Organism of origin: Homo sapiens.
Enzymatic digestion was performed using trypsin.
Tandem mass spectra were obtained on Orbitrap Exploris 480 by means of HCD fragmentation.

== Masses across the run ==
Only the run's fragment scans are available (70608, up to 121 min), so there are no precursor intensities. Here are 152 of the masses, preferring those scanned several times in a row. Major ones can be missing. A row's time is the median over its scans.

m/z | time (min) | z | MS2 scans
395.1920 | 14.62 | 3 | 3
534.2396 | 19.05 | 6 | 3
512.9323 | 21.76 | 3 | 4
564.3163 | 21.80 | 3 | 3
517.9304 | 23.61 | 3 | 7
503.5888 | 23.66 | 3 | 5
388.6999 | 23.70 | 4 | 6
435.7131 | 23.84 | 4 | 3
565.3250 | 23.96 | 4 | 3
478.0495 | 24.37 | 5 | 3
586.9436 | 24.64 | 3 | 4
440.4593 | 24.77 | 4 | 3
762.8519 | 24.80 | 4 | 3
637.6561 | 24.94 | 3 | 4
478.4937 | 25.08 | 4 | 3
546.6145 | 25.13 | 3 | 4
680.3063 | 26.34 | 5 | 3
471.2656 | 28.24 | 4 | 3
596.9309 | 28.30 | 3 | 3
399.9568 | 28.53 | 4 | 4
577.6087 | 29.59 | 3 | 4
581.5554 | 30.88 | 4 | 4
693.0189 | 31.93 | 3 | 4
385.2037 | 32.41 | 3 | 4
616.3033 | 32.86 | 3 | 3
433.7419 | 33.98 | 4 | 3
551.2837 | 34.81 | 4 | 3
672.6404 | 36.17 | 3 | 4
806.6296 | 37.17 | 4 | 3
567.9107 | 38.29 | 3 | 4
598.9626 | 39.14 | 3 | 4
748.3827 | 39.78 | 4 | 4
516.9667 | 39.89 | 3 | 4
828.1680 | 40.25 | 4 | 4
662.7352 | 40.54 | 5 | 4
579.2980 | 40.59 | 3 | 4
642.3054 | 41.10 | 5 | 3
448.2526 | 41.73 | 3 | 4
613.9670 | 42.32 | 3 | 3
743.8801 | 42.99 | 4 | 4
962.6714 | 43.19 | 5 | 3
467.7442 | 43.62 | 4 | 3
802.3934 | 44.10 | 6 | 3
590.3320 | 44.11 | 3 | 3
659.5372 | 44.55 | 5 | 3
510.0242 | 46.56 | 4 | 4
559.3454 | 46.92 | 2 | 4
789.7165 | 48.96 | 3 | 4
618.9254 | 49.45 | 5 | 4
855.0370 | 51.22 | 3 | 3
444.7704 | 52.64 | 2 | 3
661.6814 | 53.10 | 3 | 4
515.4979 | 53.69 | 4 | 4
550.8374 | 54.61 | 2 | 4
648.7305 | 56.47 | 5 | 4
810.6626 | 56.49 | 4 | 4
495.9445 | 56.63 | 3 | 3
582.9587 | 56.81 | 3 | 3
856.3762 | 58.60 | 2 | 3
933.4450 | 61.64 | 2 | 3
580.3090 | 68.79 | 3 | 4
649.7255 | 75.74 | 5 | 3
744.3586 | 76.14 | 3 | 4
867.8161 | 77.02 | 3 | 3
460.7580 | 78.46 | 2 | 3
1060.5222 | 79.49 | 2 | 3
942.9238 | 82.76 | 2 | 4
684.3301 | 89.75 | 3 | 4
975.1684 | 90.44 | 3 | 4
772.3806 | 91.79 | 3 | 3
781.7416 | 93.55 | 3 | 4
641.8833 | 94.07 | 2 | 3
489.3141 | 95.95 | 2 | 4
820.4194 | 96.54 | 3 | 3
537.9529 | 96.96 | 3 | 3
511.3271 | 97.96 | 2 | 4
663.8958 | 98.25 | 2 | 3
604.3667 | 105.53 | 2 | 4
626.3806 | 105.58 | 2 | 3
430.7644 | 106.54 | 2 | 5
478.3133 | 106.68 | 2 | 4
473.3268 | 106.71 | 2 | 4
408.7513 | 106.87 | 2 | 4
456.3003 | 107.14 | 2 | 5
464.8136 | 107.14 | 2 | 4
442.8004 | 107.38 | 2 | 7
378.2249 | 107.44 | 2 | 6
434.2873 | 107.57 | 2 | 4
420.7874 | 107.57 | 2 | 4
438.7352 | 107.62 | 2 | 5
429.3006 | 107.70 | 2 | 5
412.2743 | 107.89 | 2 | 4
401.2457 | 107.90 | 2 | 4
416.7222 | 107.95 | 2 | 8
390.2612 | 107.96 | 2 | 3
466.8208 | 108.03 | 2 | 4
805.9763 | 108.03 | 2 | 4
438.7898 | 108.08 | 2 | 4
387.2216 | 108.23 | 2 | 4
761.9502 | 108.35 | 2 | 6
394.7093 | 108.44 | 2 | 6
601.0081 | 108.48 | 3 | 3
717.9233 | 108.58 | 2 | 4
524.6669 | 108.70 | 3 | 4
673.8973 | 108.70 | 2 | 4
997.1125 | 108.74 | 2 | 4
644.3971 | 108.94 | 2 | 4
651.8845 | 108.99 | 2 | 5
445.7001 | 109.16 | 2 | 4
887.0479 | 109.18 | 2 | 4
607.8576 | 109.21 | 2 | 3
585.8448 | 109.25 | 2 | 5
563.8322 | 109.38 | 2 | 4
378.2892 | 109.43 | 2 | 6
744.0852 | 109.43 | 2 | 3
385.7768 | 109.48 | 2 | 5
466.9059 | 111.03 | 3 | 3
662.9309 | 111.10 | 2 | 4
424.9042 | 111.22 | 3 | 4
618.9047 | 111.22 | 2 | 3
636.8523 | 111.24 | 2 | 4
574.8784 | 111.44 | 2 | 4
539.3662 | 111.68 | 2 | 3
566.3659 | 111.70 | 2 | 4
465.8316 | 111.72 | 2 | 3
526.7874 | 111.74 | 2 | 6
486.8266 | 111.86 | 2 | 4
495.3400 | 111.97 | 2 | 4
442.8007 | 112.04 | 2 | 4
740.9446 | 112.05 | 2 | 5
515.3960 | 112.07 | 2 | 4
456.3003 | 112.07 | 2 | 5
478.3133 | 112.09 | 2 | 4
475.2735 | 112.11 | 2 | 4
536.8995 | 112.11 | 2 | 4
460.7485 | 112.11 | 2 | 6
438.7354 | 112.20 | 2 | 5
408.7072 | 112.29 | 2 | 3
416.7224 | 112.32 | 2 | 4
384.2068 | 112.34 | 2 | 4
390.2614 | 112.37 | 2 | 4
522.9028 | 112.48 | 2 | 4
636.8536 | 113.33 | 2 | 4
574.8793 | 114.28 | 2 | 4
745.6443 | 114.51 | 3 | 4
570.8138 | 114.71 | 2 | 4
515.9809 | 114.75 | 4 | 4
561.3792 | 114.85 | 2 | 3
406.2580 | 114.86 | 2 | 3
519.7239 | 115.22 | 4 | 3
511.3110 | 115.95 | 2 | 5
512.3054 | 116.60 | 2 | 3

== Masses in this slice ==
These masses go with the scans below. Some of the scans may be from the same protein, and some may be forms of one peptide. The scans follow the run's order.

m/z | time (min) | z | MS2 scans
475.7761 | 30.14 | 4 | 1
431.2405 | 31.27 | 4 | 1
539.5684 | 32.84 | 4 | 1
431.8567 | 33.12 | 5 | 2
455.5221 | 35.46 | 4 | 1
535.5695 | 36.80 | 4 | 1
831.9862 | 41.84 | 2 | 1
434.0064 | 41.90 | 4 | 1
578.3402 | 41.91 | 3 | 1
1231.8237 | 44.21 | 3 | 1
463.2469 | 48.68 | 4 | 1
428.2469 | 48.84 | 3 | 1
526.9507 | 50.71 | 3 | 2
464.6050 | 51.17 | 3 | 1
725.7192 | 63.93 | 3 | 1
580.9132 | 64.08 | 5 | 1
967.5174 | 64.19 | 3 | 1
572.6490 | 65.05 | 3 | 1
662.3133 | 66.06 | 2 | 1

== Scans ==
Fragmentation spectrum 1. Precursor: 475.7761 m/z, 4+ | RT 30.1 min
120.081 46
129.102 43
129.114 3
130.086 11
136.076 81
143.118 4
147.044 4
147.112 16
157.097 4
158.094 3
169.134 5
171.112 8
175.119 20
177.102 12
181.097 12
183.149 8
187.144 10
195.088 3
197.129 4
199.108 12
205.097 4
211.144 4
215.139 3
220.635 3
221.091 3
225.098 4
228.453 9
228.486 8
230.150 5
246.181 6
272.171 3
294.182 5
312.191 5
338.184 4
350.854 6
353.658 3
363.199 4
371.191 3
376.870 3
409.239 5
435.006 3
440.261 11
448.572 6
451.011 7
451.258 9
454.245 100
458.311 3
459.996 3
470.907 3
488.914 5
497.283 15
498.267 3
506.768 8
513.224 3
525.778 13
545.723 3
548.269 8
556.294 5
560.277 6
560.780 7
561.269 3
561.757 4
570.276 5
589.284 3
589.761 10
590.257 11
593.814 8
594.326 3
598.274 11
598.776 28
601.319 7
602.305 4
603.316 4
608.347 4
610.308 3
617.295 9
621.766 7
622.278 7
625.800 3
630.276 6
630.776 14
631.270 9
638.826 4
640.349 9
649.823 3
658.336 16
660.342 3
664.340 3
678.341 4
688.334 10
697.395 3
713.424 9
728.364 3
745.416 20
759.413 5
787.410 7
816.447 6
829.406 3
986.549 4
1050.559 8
Ion assignments:
y1 +R	175.119
y2 +P	272.171
y4 +PA	440.261
y4(2+)	220.635
y7 +TM[Oxidation]K	816.447
y9 +PH	1050.559
y9(2+)	525.778
y9(3+)	350.854
y11(2+) +TK	640.349
y13(2+) +PI	745.416
y13(3+)	497.283
y16(4+) +PTI	451.011
b2 +VP	197.129
y1-NH3	158.094
y9-CH4SO	986.549
y11-CH4SO(2+)	608.347
y13-CH4SO(2+)	713.424
a2	169.134
immonium R	129.114
y16(4+)+i	451.258
Putative IDs: {"VPTIPITKPHTM[Oxidation]KPAPR": "highly likely"}
From: Lysine-specific demethylase 2A (KDM2A, Q9Y2K7)

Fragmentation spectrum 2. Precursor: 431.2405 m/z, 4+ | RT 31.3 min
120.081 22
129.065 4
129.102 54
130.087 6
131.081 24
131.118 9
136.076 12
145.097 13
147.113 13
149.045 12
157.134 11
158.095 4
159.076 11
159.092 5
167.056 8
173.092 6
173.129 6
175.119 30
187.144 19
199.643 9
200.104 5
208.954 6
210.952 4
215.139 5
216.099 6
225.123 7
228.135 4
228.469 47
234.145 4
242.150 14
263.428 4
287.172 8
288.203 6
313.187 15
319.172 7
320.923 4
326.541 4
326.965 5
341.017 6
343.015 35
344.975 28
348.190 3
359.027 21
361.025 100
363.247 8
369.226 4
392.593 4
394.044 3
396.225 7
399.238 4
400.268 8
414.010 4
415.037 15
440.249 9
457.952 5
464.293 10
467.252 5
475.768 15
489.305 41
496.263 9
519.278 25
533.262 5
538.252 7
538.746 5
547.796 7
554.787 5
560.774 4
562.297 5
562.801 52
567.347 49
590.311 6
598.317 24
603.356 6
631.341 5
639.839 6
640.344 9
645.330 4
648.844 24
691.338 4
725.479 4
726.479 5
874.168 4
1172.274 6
Ion assignments:
y1 +R	175.119
y4 +HSP	496.263
y7(2+) +NLR	440.249
y8(2+) +A	475.768
y10(2+) +SS	562.801
y11(2+) +A	598.317
y12(2+) +T	648.844
b2 +LQ	242.150
b3 +A	313.187
y1-NH3	158.095
y8-NH3(2+)	467.252
y12-H2O(2+)	639.839
b2-NH3	225.123
Putative IDs: {"LQAITASSANLRHSPR": "almost certain"}
From: Lysine-specific demethylase 2A (KDM2A, Q9Y2K7)
Likely co-fragmented peptide: LREYEAALNSK/3 at m/z 431.90, with y1 147.113, y2 234.145, y3 348.190, b3 399.238, b4 562.297, b5 691.338

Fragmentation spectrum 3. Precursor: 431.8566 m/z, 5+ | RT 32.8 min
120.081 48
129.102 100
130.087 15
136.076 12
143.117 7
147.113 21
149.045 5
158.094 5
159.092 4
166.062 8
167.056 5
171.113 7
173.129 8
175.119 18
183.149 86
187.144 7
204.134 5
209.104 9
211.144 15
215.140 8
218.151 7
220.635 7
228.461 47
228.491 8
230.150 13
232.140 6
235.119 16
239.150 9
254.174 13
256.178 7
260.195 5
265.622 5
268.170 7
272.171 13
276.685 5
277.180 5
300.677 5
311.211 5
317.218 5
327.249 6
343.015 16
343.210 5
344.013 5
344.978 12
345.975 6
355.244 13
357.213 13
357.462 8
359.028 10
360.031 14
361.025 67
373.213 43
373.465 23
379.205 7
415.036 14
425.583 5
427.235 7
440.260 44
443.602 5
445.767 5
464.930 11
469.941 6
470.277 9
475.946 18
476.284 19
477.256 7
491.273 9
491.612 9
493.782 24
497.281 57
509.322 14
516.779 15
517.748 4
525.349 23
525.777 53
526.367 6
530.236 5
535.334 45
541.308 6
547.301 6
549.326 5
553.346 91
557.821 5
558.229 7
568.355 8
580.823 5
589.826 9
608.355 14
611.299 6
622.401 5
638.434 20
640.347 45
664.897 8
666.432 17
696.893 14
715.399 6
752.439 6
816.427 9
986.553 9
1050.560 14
Against scan 1, this peptide measures about 255.17 Da heavier. Shared peaks include that scan's y1, y2, y4, y4(2+), y9, y9(2+), y11(2+) and y13(3+).
Ion assignments:
y1 +R	175.119
y2 +P	272.171
y3 +A	343.210
y4 +P	440.260
y4(2+)	220.635
y5 +K	568.355
y6 +M[Oxidation]	715.399
y7 +T	816.427
y8(2+) +H	477.256
y9 +P	1050.560
y9(2+)	525.777
y10(2+) +K	589.826
y11(2+) +T	640.347
y11(3+)	427.235
y12(2+) +I	696.893
y12(3+)	464.930
y13(3+) +P	497.281
b2 +VR	256.178
b3 +V	355.244
b5 +PT	553.346
b5(2+)	277.180
b6 +I	666.432
y1-NH3	158.094
y7-CH4SO	752.439
y9-CH4SO	986.553
y9-CH4SO(2+)	493.782
y9-H2O(2+)	516.779
y10-H2O(2+)	580.823
y11-CH4SO(2+)	608.355
y12-CH4SO(2+)	664.897
b2-NH3	239.150
b2-NH3(2+)	120.081
b5-H2O	535.334
b5-H2O(2+)	268.170
a3	327.249
a5	525.349
a6	638.434
internal PHTM[Oxidation]K	611.299
Putative IDs: {"VRVPTIPITKPHTM[Oxidation]KPAPR": "almost certain"}
From: Lysine-specific demethylase 2A (KDM2A, Q9Y2K7)

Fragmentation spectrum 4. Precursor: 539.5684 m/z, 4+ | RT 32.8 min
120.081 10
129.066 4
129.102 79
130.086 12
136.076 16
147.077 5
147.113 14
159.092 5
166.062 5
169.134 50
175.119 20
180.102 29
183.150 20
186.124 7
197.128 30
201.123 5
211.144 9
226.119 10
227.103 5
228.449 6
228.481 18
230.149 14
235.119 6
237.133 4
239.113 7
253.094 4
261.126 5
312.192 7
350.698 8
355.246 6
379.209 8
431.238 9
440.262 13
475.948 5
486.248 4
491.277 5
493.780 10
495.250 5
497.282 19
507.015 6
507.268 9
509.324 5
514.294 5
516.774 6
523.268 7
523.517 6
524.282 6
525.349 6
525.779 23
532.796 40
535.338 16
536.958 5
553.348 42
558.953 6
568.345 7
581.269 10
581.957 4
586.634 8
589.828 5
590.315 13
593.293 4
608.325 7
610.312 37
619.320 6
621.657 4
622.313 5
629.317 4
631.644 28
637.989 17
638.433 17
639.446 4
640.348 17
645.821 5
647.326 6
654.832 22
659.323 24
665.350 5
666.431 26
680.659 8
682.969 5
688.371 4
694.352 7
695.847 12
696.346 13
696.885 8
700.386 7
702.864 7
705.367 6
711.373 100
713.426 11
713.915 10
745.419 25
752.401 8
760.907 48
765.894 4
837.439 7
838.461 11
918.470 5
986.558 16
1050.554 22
Same neutral mass as scan 3, in a different charge state and at about the same time. Recurring here: that scan's b6, y1, y4, y9, y9(2+), y10(2+), y11(2+) and y13(3+).
Ion assignments:
y1 +R	175.119
y4 +PAP	440.262
y9	1050.554
y9(2+)	525.779
y10(2+) +K	589.828
y11(2+) +T	640.348
y13(2+) +PI	745.419
y13(3+)	497.282
b3 +VRV	355.246
b5 +PT	553.348
b6 +I	666.431
y9-CH4SO	986.558
y9-CH4SO(2+)	493.780
y9-H2O(2+)	516.774
b2-NH3(2+)	120.081
b5-H2O	535.338
a5	525.349
a6	638.433
Putative IDs: {"VRVPTIPITKPHTM[Oxidation]KPAPR": "almost certain"}
From: Lysine-specific demethylase 2A (KDM2A, Q9Y2K7)

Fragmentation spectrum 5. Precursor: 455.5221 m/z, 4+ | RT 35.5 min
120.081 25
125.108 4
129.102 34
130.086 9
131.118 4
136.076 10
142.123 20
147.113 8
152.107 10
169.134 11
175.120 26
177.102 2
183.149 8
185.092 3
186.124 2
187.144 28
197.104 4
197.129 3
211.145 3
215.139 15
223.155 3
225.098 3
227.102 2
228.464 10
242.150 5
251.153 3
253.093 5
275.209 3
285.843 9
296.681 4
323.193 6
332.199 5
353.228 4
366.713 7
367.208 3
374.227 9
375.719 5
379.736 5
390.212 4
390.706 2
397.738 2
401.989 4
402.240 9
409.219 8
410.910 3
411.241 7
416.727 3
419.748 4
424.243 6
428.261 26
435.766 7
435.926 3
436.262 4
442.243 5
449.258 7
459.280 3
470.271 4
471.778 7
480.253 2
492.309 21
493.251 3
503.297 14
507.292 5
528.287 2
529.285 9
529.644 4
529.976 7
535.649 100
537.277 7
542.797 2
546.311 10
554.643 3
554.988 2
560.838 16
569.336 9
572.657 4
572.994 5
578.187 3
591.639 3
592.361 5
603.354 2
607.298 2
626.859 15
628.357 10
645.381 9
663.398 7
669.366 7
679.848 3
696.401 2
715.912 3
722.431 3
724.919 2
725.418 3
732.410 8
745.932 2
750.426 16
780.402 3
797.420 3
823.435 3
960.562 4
Ion assignments:
y1 +R	175.120
y4 +GAR	459.280
y5 +S	546.311
y6 +V	645.381
y6(2+)	323.193
y7(2+) +I	379.736
y8(2+) +P	428.261
y8(3+)	285.843
y9(2+) +S	471.778
y10(2+) +A	507.292
y13(2+) +PAA	626.859
y14(3+) +R	470.271
y15(3+) +V	503.297
y16(3+) +P	535.649
y16(4+)	401.989
y17(3+) +T	569.336
b2 +LT	215.139
y5-NH3	529.285
y6-NH3	628.357
y8-NH3(2+)	419.748
y14-NH3(2+)	696.401
y15-NH3(2+)	745.932
b2-H2O	197.129
a2	187.144
internal PI-CO	183.149
internal SP	185.092
internal PI	211.145
internal PVR	353.228
internal PVRPAA	592.361
Putative IDs: {"LTPVRPAAASPIVSGARR": "almost certain"}
From: Lysine-specific demethylase 2A (KDM2A, Q9Y2K7)

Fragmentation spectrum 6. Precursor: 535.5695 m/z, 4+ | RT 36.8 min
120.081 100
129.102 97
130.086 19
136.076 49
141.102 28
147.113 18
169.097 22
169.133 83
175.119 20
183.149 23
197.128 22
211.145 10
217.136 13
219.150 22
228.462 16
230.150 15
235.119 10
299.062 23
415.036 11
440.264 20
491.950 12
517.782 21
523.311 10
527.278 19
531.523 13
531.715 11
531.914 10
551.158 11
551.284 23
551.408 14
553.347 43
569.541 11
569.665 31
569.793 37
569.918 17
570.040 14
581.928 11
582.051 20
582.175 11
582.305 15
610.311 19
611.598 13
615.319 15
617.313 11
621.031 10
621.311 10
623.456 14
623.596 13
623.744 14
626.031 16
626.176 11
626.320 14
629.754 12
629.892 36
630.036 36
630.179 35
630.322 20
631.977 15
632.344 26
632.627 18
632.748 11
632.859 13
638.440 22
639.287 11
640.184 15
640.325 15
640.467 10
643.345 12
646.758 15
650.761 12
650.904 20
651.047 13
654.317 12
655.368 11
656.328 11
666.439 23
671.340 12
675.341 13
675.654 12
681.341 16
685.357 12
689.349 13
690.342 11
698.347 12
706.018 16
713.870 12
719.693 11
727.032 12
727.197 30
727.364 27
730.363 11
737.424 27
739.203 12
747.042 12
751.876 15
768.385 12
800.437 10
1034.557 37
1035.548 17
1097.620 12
Against scan 4, this peptide measures about 16.00 Da lighter. The peaks in common include that scan's b5, b6, y1 and y4. Moved by the same mass, divided by the ion's charge: scan 4's y9 to 1034.557, y9(2+) to 517.782, y11(2+) to 632.344, y13(2+) to 737.424, y13(3+) to 491.950.
Ion assignments:
y1 +R	175.119
y4 +PAP	440.264
y7 +TMK	800.437
y9 +PH	1034.557
y9(2+)	517.782
y11(2+) +TK	632.344
y13(2+) +PI	737.424
y13(3+)	491.950
b5	553.347
b6 +I	666.439
b2-NH3(2+)	120.081
a6	638.440
Putative IDs: {"VRVPTIPITKPHTMKPAPR": "highly likely"}
From: Lysine-specific demethylase 2A (KDM2A, Q9Y2K7)

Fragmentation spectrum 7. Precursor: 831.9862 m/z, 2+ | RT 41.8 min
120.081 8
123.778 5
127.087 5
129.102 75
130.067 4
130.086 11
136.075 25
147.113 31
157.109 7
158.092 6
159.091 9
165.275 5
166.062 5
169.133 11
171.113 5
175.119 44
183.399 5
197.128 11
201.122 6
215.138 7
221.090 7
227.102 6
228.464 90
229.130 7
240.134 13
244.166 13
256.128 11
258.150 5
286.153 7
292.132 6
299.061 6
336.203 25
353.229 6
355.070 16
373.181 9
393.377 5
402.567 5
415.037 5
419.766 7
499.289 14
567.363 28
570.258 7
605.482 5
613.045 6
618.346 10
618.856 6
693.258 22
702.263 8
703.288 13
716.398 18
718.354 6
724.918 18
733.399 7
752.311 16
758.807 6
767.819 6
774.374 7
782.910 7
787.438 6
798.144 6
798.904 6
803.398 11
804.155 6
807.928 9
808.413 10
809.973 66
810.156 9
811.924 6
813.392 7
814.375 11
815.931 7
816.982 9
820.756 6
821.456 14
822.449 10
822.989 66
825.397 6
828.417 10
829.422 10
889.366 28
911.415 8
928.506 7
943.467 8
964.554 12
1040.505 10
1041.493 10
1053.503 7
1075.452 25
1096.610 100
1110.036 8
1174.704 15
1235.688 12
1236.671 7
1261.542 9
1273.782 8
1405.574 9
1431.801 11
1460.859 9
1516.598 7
Ion assignments:
y1 +R	175.119
y10	928.506
y12 +PA	1096.610
y15(2+) +PVR	724.918
b2 +LT	215.138
b5 +PVR	567.363
b10	964.554
b12 +PI	1174.704
b13 +V	1273.782
y1-H2O	157.109
y1-NH3	158.092
y2-NH3	229.130
y3-NH3	286.153
y4-NH3	373.181
y13-NH3	1235.688
y13-NH3(2+)	618.346
y15-NH3	1431.801
y15-NH3(2+)	716.398
b2-H2O	197.128
precursor-H2O(2+)	822.989
internal PAA	240.134
internal ASP	256.128
internal PVR	353.229
Putative IDs: {"LTPVRPAAASPIVSGAR": "highly likely"}
From: Lysine-specific demethylase 2A (KDM2A, Q9Y2K7)

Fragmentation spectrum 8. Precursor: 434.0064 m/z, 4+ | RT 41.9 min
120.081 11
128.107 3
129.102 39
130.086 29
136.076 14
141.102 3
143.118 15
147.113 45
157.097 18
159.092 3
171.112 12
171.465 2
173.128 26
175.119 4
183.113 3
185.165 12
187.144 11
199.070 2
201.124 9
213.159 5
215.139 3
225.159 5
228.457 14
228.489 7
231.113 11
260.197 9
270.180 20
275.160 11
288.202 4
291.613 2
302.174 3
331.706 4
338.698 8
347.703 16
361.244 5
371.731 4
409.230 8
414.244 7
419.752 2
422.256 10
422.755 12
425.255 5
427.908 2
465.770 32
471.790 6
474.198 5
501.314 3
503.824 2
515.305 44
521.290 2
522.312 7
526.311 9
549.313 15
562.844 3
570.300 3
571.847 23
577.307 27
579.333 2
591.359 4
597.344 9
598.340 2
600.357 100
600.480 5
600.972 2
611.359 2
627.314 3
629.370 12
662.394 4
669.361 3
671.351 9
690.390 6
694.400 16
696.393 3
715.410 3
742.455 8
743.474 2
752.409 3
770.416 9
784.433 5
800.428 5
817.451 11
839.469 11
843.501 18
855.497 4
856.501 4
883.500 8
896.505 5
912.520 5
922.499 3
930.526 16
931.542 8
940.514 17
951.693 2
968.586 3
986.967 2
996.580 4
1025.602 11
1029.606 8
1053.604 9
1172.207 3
Ion assignments:
y1 +K	147.113
y4 +RPT	501.314
y5 +Q	629.370
y6 +L	742.455
y6(2+)	371.731
y7 +T	843.501
y7(2+)	422.256
y8(2+) +V	471.790
y9(2+) +T	522.312
b4	414.244
b5 +Y	577.307
b6 +L	690.390
y1-H2O	129.102
y1-NH3	130.086
y5-H2O	611.359
y9-H2O	1025.602
a5	549.313
a6	662.394
immonium Y	136.076
Putative IDs: {"IRGSYLTVTLQRPTK": "almost certain"}
From: Lysine-specific demethylase 2A (KDM2A, Q9Y2K7)
Likely co-fragmented peptide: VGLVIGRGGETIK/3 at m/z 433.60, with b2 157.097, y2 260.197, b3 270.180, y3 361.244, y8 817.451, y10 1029.606

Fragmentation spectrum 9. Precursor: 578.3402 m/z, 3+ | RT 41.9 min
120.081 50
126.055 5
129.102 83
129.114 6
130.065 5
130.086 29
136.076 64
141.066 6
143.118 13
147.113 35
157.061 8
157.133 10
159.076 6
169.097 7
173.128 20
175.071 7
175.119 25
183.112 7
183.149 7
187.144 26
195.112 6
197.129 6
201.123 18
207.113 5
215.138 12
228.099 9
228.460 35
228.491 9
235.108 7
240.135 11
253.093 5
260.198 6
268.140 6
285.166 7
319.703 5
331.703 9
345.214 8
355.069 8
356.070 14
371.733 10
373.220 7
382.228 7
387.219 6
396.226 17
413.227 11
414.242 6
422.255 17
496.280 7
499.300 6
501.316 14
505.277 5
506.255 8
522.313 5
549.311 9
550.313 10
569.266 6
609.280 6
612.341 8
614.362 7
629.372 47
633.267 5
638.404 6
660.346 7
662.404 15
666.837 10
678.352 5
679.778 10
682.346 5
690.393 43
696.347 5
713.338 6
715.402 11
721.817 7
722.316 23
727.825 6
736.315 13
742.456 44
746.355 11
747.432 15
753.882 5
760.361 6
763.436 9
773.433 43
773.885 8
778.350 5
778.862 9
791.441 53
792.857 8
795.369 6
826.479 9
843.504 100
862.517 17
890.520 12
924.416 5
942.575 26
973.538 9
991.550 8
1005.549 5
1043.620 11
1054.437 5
The same neutral mass as scan 8, in a different charge state and at about the same time. Shared peaks include that scan's y1, y4, y5, y6, y6(2+), y7, y7(2+) and y9(2+).
Ion assignments:
y1 +K	147.113
y3 +PT	345.214
y4 +R	501.316
y5 +Q	629.372
y6 +L	742.456
y6(2+)	371.733
y7 +T	843.504
y7(2+)	422.255
y8 +V	942.575
y9 +T	1043.620
y9(2+)	522.313
b4	414.242
b6 +YL	690.393
b7 +T	791.441
b7(2+)	396.226
b9 +VT	991.550
b9(2+)	496.280
y1-H2O	129.102
y1-NH3	130.086
y5-NH3	612.341
y7-NH3	826.479
b7-H2O	773.433
b7-H2O(2+)	387.219
b9-H2O	973.538
internal TV-CO	173.128
internal TV-H2O	183.112
internal LT-CO	187.144
internal LT-H2O	197.129
internal TV	201.123
internal LT	215.138
internal QR	285.166
internal TLQR	499.300
immonium R	129.114
immonium Y	136.076
Putative IDs: {"IRGSYLTVTLQRPTK": "almost certain"}
From: Lysine-specific demethylase 2A (KDM2A, Q9Y2K7)

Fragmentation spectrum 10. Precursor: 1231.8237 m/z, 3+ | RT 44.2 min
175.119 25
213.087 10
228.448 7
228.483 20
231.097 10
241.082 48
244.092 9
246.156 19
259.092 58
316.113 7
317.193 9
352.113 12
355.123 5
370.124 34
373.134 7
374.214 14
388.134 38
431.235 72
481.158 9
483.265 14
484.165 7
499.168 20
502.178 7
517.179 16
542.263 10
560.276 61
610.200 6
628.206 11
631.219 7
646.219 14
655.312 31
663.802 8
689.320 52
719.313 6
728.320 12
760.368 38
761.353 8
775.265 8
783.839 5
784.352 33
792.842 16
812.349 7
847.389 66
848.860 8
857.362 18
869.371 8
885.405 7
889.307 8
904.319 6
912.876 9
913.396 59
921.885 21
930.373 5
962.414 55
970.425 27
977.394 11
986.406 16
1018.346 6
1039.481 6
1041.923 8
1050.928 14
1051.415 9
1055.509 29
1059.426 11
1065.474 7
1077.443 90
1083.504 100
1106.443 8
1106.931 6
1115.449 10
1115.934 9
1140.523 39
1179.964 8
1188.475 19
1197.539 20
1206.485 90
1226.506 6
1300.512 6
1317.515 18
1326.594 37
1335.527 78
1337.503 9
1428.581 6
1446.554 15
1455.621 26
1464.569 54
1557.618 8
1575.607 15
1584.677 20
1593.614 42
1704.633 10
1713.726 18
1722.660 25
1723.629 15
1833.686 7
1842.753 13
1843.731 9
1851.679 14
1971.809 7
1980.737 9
Ion assignments:
y1 +R	175.119
y2 +A	246.156
y3 +A	317.193
y4 +G	374.214
y5 +G	431.235
y6 +E	560.276
y7 +E	689.320
y9 +SA	847.389
y10 +D	962.414
y11 +D	1077.443
y12 +E	1206.485
y13 +E	1335.527
y14 +E	1464.569
y15 +E	1593.614
y16 +E	1722.660
y17 +E	1851.679
y18 +E	1980.737
b4	483.265
b6 +GD	655.312
b7 +E	784.352
b8 +E	913.396
b9 +G	970.425
b10 +L	1083.504
b11 +G	1140.523
b12 +G	1197.539
b13 +E	1326.594
b13(2+)	663.802
b14 +E	1455.621
b14(2+)	728.320
b15 +E	1584.677
b15(2+)	792.842
b16 +E	1713.726
b16(2+)	857.362
b17 +E	1842.753
b17(2+)	921.885
b18 +E	1971.809
b18(2+)	986.406
b19(2+) +E	1050.928
b20(2+) +E	1115.449
b21(2+) +E	1179.964
y11-H2O	1059.426
y12-H2O	1188.475
y13-H2O	1317.515
y14-H2O	1446.554
y15-H2O	1575.607
y16-H2O	1704.633
y17-H2O	1833.686
b14-H2O(2+)	719.313
b15-H2O(2+)	783.839
b17-H2O(2+)	912.876
b18-H2O(2+)	977.394
b19-H2O(2+)	1041.923
b20-H2O(2+)	1106.443
b20-NH3(2+)	1106.931
a8	885.405
a10	1055.509
internal EE-CO	231.097
internal EE-H2O	241.082
internal GGE	244.092
internal EE	259.092
internal EEG	316.113
internal EEE-H2O	370.124
internal GGEE	373.134
internal EEE	388.134
internal EEEE	517.179
Putative IDs: {"TPQRGDEEGLGGEEEEEEEEEEEDDSAEEGGAAR": "almost certain"}
From: Lysine-specific demethylase 2A (KDM2A, Q9Y2K7)

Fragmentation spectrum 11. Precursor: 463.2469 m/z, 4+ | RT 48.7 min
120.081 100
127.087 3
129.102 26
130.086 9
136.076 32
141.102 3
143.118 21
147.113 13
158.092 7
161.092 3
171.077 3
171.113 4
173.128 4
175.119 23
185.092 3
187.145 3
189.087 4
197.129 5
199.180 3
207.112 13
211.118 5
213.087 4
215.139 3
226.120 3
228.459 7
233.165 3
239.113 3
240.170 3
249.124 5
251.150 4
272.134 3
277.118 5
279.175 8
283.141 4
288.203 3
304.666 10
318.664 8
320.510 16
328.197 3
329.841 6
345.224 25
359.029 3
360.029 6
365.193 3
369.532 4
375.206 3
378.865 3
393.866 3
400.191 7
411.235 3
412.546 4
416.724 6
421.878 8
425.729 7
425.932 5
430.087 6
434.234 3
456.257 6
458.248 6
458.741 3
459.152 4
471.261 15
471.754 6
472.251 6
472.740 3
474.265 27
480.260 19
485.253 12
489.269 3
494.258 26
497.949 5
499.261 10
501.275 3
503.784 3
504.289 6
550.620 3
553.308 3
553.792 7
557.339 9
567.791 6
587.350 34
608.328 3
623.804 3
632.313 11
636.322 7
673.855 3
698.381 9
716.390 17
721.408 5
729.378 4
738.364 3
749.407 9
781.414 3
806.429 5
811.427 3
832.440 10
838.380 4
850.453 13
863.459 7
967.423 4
Ion assignments:
y1 +R	175.119
y2 +L	288.203
y3 +G	345.224
y4 +E	474.265
y5 +L	587.350
y6 +E	716.390
y7 +F	863.459
b2 +DR	272.134
b3 +Q	400.191
b4 +V	499.261
b5 +H	636.322
b5(2+)	318.664
b6 +L	749.407
b6(2+)	375.206
b7 +T	850.453
b7(2+)	425.729
b8(2+) +H	494.258
b8(3+)	329.841
b9(2+) +F	567.791
b9(3+)	378.865
b10(2+) +E	632.313
b10(3+)	421.878
y1-NH3	158.092
y3-NH3	328.197
y4-H2O	456.257
y6-H2O	698.381
y13-NH3(2+)	781.414
b7-H2O	832.440
b7-H2O(2+)	416.724
b8-H2O(2+)	485.253
b10-NH3(2+)	623.804
a5	608.328
a6	721.408
precursor-H2O(4+)	458.741
internal GL-CO	143.118
internal GL	171.113
internal LT-CO	187.145
internal LT-H2O	197.129
internal TH-CO	211.118
internal LT	215.139
internal TH	239.113
internal FE-CO	249.124
internal HL	251.150
internal FE	277.118
internal QVH	365.193
immonium F	120.081
Putative IDs: {"DRQVHLTHFELEGLR": "almost certain"}
From: Lysine-specific demethylase 2A (KDM2A, Q9Y2K7)

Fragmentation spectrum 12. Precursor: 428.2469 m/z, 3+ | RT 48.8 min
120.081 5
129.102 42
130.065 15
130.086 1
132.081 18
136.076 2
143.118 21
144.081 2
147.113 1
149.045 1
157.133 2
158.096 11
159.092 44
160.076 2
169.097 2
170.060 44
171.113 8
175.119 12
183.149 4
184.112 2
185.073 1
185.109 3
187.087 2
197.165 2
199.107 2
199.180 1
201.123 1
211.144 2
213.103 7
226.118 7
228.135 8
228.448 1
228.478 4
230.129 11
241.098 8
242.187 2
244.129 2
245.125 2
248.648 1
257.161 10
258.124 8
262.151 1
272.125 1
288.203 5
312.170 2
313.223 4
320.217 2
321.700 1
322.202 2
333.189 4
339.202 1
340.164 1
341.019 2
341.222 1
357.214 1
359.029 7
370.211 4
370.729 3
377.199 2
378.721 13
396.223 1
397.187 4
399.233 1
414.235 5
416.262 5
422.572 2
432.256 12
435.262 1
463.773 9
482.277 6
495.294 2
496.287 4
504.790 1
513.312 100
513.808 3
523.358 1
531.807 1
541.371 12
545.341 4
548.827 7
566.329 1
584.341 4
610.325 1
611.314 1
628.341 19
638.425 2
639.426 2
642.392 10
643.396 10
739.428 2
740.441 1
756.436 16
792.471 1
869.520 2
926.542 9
Ion assignments:
y1 +R	175.119
y2 +I	288.203
y3 +Q	416.262
y4 +P	513.312
y4(2+)	257.161
y5 +D	628.341
y6 +K	756.436
y6(2+)	378.721
y7 +I	869.520
y7(2+)	435.262
y8 +G	926.542
y8(2+)	463.773
y10(2+) +AV	548.827
b2 +WA	258.124
y3-NH3	399.233
y4-NH3	496.287
y4-NH3(2+)	248.648
y5-H2O	610.325
y5-NH3	611.314
y6-NH3(2+)	370.211
y9-NH3(2+)	504.790
b7-NH3(2+)	377.199
a2	230.129
precursor-NH3(3+)	422.572
internal AV-CO	143.118
internal AV	171.113
internal PQ	226.118
internal AVG	228.135
internal IK	242.187
internal KD	244.129
internal PQI	339.202
internal IKD	357.214
internal GIKD	414.235
immonium W	159.092
Putative IDs: {"WAVGIKDPQIR": "almost certain"}
From: Lysine-specific demethylase 2A (KDM2A, Q9Y2K7)
Likely co-fragmented peptide: KTVVLPPIVASR/3 at m/z 427.27, with y2 262.151, y3 333.189, y4 432.256, b5 541.371, y5 545.341, b6 638.425, y6 642.392

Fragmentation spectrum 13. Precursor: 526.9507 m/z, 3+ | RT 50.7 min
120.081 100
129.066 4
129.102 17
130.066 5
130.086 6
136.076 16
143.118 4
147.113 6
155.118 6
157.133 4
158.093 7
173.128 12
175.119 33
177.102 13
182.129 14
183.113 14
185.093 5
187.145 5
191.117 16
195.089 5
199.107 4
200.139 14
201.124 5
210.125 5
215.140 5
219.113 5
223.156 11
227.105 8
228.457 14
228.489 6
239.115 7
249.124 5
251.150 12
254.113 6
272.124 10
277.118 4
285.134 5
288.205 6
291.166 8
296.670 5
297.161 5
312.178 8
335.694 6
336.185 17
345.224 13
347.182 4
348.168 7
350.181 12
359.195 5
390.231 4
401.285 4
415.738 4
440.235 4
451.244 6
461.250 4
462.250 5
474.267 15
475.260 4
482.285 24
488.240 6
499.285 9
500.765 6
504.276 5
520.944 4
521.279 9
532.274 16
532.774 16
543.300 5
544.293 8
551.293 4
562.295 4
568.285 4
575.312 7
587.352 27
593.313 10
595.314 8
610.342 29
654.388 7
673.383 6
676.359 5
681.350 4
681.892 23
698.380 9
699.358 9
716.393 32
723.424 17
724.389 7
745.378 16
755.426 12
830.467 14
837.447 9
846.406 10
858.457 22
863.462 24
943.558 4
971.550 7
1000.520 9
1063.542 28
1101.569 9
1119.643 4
Relative to scan 11, this peptide measures about 271.13 Da lighter. Shared peaks include that scan's y1, y2, y3, y4 and y5.
Ion assignments:
y1 +R	175.119
y2 +L	288.205
y3 +G	345.224
y4 +E	474.267
y5 +L	587.352
y8 +HFE	1000.520
y8(2+)	500.765
y9 +T	1101.569
y9(2+)	551.293
y11(2+) +HL	676.359
y11(3+)	451.244
b6	716.393
b7 +F	863.462
y1-NH3	158.093
b2-H2O	210.125
b3-H2O	347.182
b3-NH3	348.168
b4-NH3	461.250
b5-NH3	562.295
b6-H2O	698.380
b6-NH3	699.358
b6-NH3(2+)	350.181
b8-NH3(2+)	488.240
b9-H2O(2+)	544.293
a2	200.139
precursor-H2O(3+)	520.944
precursor-NH3(3+)	521.279
immonium F	120.081
Putative IDs: {"QVHLTHFELEGLR": "almost certain"}
From: Lysine-specific demethylase 2A (KDM2A, Q9Y2K7)

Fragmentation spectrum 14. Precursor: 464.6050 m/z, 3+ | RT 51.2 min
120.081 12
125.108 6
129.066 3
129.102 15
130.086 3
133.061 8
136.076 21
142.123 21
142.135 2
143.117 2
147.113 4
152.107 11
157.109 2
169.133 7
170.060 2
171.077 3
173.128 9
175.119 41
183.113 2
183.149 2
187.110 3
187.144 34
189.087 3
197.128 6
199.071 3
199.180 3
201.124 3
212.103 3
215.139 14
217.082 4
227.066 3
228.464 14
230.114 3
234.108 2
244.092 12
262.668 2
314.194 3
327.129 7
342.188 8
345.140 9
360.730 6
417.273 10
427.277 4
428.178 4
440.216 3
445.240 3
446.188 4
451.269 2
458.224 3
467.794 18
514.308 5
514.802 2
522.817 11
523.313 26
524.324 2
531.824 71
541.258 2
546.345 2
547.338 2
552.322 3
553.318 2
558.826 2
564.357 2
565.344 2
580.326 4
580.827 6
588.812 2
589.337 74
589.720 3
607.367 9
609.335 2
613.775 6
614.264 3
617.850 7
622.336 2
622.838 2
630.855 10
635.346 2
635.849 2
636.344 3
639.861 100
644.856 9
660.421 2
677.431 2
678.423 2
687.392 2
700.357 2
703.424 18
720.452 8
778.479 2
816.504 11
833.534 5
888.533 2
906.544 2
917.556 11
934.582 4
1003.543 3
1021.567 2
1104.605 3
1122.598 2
Ion assignments:
y1 +R	175.119
y4 +YLR	607.367
y5 +I	720.452
y5(2+)	360.730
y6 +L	833.534
y6(2+)	417.273
y7 +T	934.582
y7(2+)	467.794
y8(2+) +Q	531.824
y9(2+) +D	589.337
y10(2+) +T	639.861
b2 +LT	215.139
b4 +DQ	458.224
y1-H2O	157.109
y2-NH3	314.194
y3-NH3	427.277
y5-NH3	703.424
y6-NH3	816.504
y7-NH3	917.556
y8-H2O(2+)	522.817
y8-NH3(2+)	523.313
y9-H2O(2+)	580.326
y9-NH3(2+)	580.827
y10-H2O(2+)	630.855
b2-H2O	197.128
b4-H2O	440.216
b5-H2O	541.258
a2	187.144
internal TD-CO	189.087
internal TD-H2O	199.071
internal QT-H2O	212.103
internal TD	217.082
internal QT	230.114
internal DQ	244.092
internal TDQ-H2O	327.129
internal TDQ	345.140
internal TDQT	446.188
immonium Y	136.076
Putative IDs: {"LTDQTLIYLRR": "almost certain"}
From: Lysine-specific demethylase 2A (KDM2A, Q9Y2K7)

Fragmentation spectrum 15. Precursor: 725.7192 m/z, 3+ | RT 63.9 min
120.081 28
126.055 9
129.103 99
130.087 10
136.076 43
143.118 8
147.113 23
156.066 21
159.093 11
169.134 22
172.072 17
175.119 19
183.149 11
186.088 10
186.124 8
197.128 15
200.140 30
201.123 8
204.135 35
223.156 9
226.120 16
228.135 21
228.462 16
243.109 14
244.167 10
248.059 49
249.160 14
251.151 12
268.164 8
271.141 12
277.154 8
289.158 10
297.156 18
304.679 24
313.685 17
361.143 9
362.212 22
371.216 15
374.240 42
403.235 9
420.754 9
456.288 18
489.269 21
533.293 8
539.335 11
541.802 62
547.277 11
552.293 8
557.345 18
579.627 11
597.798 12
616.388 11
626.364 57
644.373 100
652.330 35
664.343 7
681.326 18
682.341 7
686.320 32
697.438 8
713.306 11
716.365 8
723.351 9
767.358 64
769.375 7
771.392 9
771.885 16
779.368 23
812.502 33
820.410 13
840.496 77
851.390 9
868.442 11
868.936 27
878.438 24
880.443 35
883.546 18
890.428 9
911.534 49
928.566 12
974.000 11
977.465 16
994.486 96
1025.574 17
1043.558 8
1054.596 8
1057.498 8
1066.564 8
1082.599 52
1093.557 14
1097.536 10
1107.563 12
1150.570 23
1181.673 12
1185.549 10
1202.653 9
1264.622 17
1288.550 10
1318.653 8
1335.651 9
Ion assignments:
y1 +K	147.113
y2 +G	204.135
y4 +GL	374.240
y5 +D	489.269
y6 +Y	652.330
y7 +D	767.358
y8 +L	880.443
y9 +N	994.486
y10 +V	1093.557
y10(2+)	547.277
y11 +G	1150.570
y12 +N	1264.622
y13 +A	1335.651
b4	456.288
b5 +T	557.345
b6 +S	644.373
b7(2+) +P	371.216
b8 +V	840.496
b8(2+)	420.754
b9 +A	911.534
b10 +N	1025.574
b11 +G	1082.599
b11(2+)	541.802
b12 +V	1181.673
y1-H2O	129.103
y1-NH3	130.087
y2-H2O	186.124
y9-NH3	977.465
b5-H2O	539.335
b6-H2O	626.364
b6-H2O(2+)	313.685
b7-H2O(2+)	362.212
b11-NH3(2+)	533.293
a8	812.502
a11	1054.596
internal PV-CO	169.134
internal NG	172.072
internal AN	186.088
internal PV	197.128
internal NL-CO	200.140
internal NL	228.135
internal ANG	243.109
internal PVA	268.164
internal NGV	271.141
immonium Y	136.076
Putative IDs: {"RSVLTSPVANGVNLDYDGLGK": "almost certain"}
From: Lysine-specific demethylase 2A (KDM2A, Q9Y2K7)

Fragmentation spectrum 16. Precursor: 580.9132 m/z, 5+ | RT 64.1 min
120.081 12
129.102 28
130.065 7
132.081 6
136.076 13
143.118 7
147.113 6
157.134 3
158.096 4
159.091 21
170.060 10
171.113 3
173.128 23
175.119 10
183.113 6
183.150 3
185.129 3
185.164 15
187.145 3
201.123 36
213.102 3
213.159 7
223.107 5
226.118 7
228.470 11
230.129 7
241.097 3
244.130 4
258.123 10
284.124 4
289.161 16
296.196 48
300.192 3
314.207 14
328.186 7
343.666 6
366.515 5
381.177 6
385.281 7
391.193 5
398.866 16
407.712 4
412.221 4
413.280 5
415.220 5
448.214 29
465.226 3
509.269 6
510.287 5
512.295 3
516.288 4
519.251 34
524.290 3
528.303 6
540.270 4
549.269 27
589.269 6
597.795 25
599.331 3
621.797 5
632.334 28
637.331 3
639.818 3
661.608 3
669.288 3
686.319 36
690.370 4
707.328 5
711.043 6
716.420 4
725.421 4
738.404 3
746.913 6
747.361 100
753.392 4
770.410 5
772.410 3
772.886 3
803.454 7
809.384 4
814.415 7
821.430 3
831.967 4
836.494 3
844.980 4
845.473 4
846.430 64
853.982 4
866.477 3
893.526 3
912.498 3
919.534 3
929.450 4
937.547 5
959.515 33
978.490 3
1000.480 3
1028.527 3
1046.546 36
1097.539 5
Ion assignments:
y1 +R	175.119
y2 +N	289.161
y5 +GQD	589.269
y6 +P	686.319
y6(2+)	343.666
y7 +K	814.415
y7(2+)	407.712
y8 +D	929.450
y8(2+)	465.226
y9 +A	1000.480
y10 +P	1097.539
y10(2+)	549.269
y10(3+)	366.515
y11(2+) +P	597.795
y11(3+)	398.866
y19(3+)	711.043
b2 +WA	258.123
b7	770.410
b12(2+)	690.370
b13(2+) +L	746.913
b14(2+) +L	803.454
b15(2+) +T	853.982
y6-NH3	669.288
y10-H2O(2+)	540.270
b7-NH3	753.392
b13-NH3(2+)	738.404
b15-H2O(2+)	844.980
b15-NH3(2+)	845.473
a2	230.129
internal PAD	284.124
internal PPAD	381.177
internal PADK	412.221
internal PPADK	509.269
immonium W	159.091
Putative IDs: {"WAVGIKDPQIRDLLTPPADKPGQDNR": "almost certain"}
From: Lysine-specific demethylase 2A (KDM2A, Q9Y2K7)

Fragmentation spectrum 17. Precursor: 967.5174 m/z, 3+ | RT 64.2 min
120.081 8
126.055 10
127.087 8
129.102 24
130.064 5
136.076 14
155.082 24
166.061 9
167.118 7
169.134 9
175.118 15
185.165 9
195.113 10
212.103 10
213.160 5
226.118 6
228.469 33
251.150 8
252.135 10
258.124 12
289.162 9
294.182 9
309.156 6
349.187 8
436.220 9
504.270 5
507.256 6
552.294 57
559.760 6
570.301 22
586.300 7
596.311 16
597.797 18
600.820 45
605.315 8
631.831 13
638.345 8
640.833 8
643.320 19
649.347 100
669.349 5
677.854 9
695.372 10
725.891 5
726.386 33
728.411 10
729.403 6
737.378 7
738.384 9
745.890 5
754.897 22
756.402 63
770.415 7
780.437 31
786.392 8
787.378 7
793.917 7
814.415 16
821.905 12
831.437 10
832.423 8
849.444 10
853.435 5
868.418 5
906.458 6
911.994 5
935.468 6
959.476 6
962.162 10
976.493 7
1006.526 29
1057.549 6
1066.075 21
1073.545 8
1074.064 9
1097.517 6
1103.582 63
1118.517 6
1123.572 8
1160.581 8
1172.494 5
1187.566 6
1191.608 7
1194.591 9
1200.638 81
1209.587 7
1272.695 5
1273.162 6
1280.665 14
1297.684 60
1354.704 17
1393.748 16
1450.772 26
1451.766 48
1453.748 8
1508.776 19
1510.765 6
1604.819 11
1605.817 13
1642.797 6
Same neutral mass as scan 16, in a different charge state and at about the same time. Recurring here: that scan's b2, b7, y1, y2, y7, y10 and y11(2+).
Ion assignments:
y1 +R	175.118
y2 +N	289.162
y7	814.415
y10 +PAD	1097.517
y11 +P	1194.591
y11(2+)	597.797
y19(2+)	1066.075
y20(2+) +D	1123.572
y23(2+) +GIK	1272.695
b2 +WA	258.124
b7	770.415
y19-NH3(2+)	1057.549
b24-H2O(2+)	1297.684
b25-H2O(2+)	1354.704
precursor(2+)	1450.772
Putative IDs: {"WAVGIKDPQIRDLLTPPADKPGQDNR": "highly likely"}
From: Lysine-specific demethylase 2A (KDM2A, Q9Y2K7)

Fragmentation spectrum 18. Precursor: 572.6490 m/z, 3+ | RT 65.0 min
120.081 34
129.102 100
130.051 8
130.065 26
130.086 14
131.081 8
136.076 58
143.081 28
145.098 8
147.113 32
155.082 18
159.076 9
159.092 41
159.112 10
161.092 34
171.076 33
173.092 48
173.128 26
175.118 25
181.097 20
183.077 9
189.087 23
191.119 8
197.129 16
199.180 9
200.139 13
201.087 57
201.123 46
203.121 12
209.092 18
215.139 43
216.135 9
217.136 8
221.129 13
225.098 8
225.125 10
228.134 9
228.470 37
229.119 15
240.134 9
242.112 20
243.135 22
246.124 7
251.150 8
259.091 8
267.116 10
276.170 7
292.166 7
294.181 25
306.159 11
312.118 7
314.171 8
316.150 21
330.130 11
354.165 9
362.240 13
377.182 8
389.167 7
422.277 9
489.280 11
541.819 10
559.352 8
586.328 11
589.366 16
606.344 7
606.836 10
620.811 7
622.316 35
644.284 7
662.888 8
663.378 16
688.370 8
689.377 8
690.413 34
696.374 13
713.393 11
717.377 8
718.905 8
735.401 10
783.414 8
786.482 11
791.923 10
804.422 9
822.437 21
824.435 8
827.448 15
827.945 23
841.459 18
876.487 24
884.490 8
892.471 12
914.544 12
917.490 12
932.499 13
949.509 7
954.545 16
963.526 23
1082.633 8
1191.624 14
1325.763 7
Ion assignments:
y1 +K	147.113
y3 +SK	362.240
y5 +NI	589.366
y6 +T	690.413
y7 +W	876.487
y8 +S	963.526
y10 +DL	1191.624
y12(2+) +SL	696.374
y1-H2O	129.102
y1-NH3	130.086
b2-NH3	209.092
b6-H2O	622.316
b7-H2O	735.401
b8-H2O	822.437
immonium W	159.092
Putative IDs: {"QPVSLDLSWTNISKK": "almost certain"}
From: Lysine-specific demethylase 2A (KDM2A, Q9Y2K7) (or a close relative)
Likely co-fragmented peptide: STAELEAEELEKLQQYKFK/4 at m/z 571.80, with b2 189.087, y2 294.181, b4 389.167, y3 422.277, y5 713.393, y6 841.459, y7 954.545, y8 1082.633

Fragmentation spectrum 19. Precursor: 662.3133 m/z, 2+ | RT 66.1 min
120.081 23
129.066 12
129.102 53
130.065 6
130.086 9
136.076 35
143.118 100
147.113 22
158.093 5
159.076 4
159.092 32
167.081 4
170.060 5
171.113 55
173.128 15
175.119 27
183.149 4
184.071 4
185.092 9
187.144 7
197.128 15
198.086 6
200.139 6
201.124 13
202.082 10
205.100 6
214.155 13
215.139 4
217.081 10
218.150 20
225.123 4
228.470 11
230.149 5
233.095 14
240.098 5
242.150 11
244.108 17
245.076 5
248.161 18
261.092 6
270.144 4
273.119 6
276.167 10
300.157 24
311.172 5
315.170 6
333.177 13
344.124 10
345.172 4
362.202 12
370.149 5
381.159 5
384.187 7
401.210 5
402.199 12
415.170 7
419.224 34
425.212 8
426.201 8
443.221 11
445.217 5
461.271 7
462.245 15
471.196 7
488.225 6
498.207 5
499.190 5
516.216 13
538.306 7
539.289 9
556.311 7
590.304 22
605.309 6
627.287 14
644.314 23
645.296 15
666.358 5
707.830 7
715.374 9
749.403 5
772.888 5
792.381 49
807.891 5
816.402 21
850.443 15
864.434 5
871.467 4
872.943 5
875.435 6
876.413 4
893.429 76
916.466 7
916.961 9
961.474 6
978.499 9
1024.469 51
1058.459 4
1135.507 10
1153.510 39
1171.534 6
Ion assignments:
y1 +R	175.119
y2 +T	276.167
y3 +W	462.245
y4 +Q	590.304
y6 +MA	792.381
y7 +T	893.429
y8 +M	1024.469
y9 +E	1153.510
b2 +GI	171.113
b3 +E	300.157
y1-NH3	158.093
y3-NH3	445.217
y5-NH3	644.314
y9-H2O	1135.507
a2	143.118
internal MT-CO	205.100
internal MT	233.095
internal EM	261.092
immonium W	159.092
Putative IDs: {"GIEMTMAQWTR": "almost certain"}
From: Lysine-specific demethylase 2A (KDM2A, Q9Y2K7)
Likely co-fragmented peptide: QISNLQQSISDAEQRGENALKDAK/4 at m/z 661.59, with y1 147.113, y2 218.150, b2 242.150, y3 333.177, b4 443.221, y4 461.271, b5 556.311

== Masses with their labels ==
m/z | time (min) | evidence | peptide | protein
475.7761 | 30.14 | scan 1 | VPTIPITKPHTM[Oxidation]KPAPR | KDM2A
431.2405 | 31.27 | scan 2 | LQAITASSANLRHSPR | KDM2A
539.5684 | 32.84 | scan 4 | VRVPTIPITKPHTM[Oxidation]KPAPR | KDM2A
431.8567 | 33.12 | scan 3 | VRVPTIPITKPHTM[Oxidation]KPAPR | KDM2A
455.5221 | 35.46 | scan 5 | LTPVRPAAASPIVSGARR | KDM2A
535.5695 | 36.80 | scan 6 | VRVPTIPITKPHTMKPAPR | KDM2A
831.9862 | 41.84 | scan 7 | LTPVRPAAASPIVSGAR | KDM2A
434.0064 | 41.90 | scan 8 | IRGSYLTVTLQRPTK | KDM2A
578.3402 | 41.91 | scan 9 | IRGSYLTVTLQRPTK | KDM2A
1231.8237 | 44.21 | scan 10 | TPQRGDEEGLGGEEEEEEEEEEEDDSAEEGGAAR | KDM2A
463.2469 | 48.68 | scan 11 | DRQVHLTHFELEGLR | KDM2A
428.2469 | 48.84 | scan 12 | WAVGIKDPQIR | KDM2A
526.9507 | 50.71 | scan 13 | QVHLTHFELEGLR | KDM2A
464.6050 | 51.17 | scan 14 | LTDQTLIYLRR | KDM2A
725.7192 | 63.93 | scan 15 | RSVLTSPVANGVNLDYDGLGK | KDM2A
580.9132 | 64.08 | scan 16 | WAVGIKDPQIRDLLTPPADKPGQDNR | KDM2A
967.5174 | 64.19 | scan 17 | WAVGIKDPQIRDLLTPPADKPGQDNR | KDM2A
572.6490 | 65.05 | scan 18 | QPVSLDLSWTNISKK | KDM2A (or a close relative)
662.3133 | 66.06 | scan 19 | GIEMTMAQWTR | KDM2A

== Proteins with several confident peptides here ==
- Scans 1, 2, 3, 4, 5, 6, 7, 8, 9, 10, 11, 12, 13, 14, 15, 16, 17, 18 and 19: 15 peptides of Lysine-specific demethylase 2A (KDM2A, Q9Y2K7). These scans cover residues 118-128, 389-409, 448-462, 530-566, 794-808, 819-834, 844-877, 953-967, 1010-1035 and 1107-1117 of its 1162 residues. 1 of the peptides could also come from a close relative.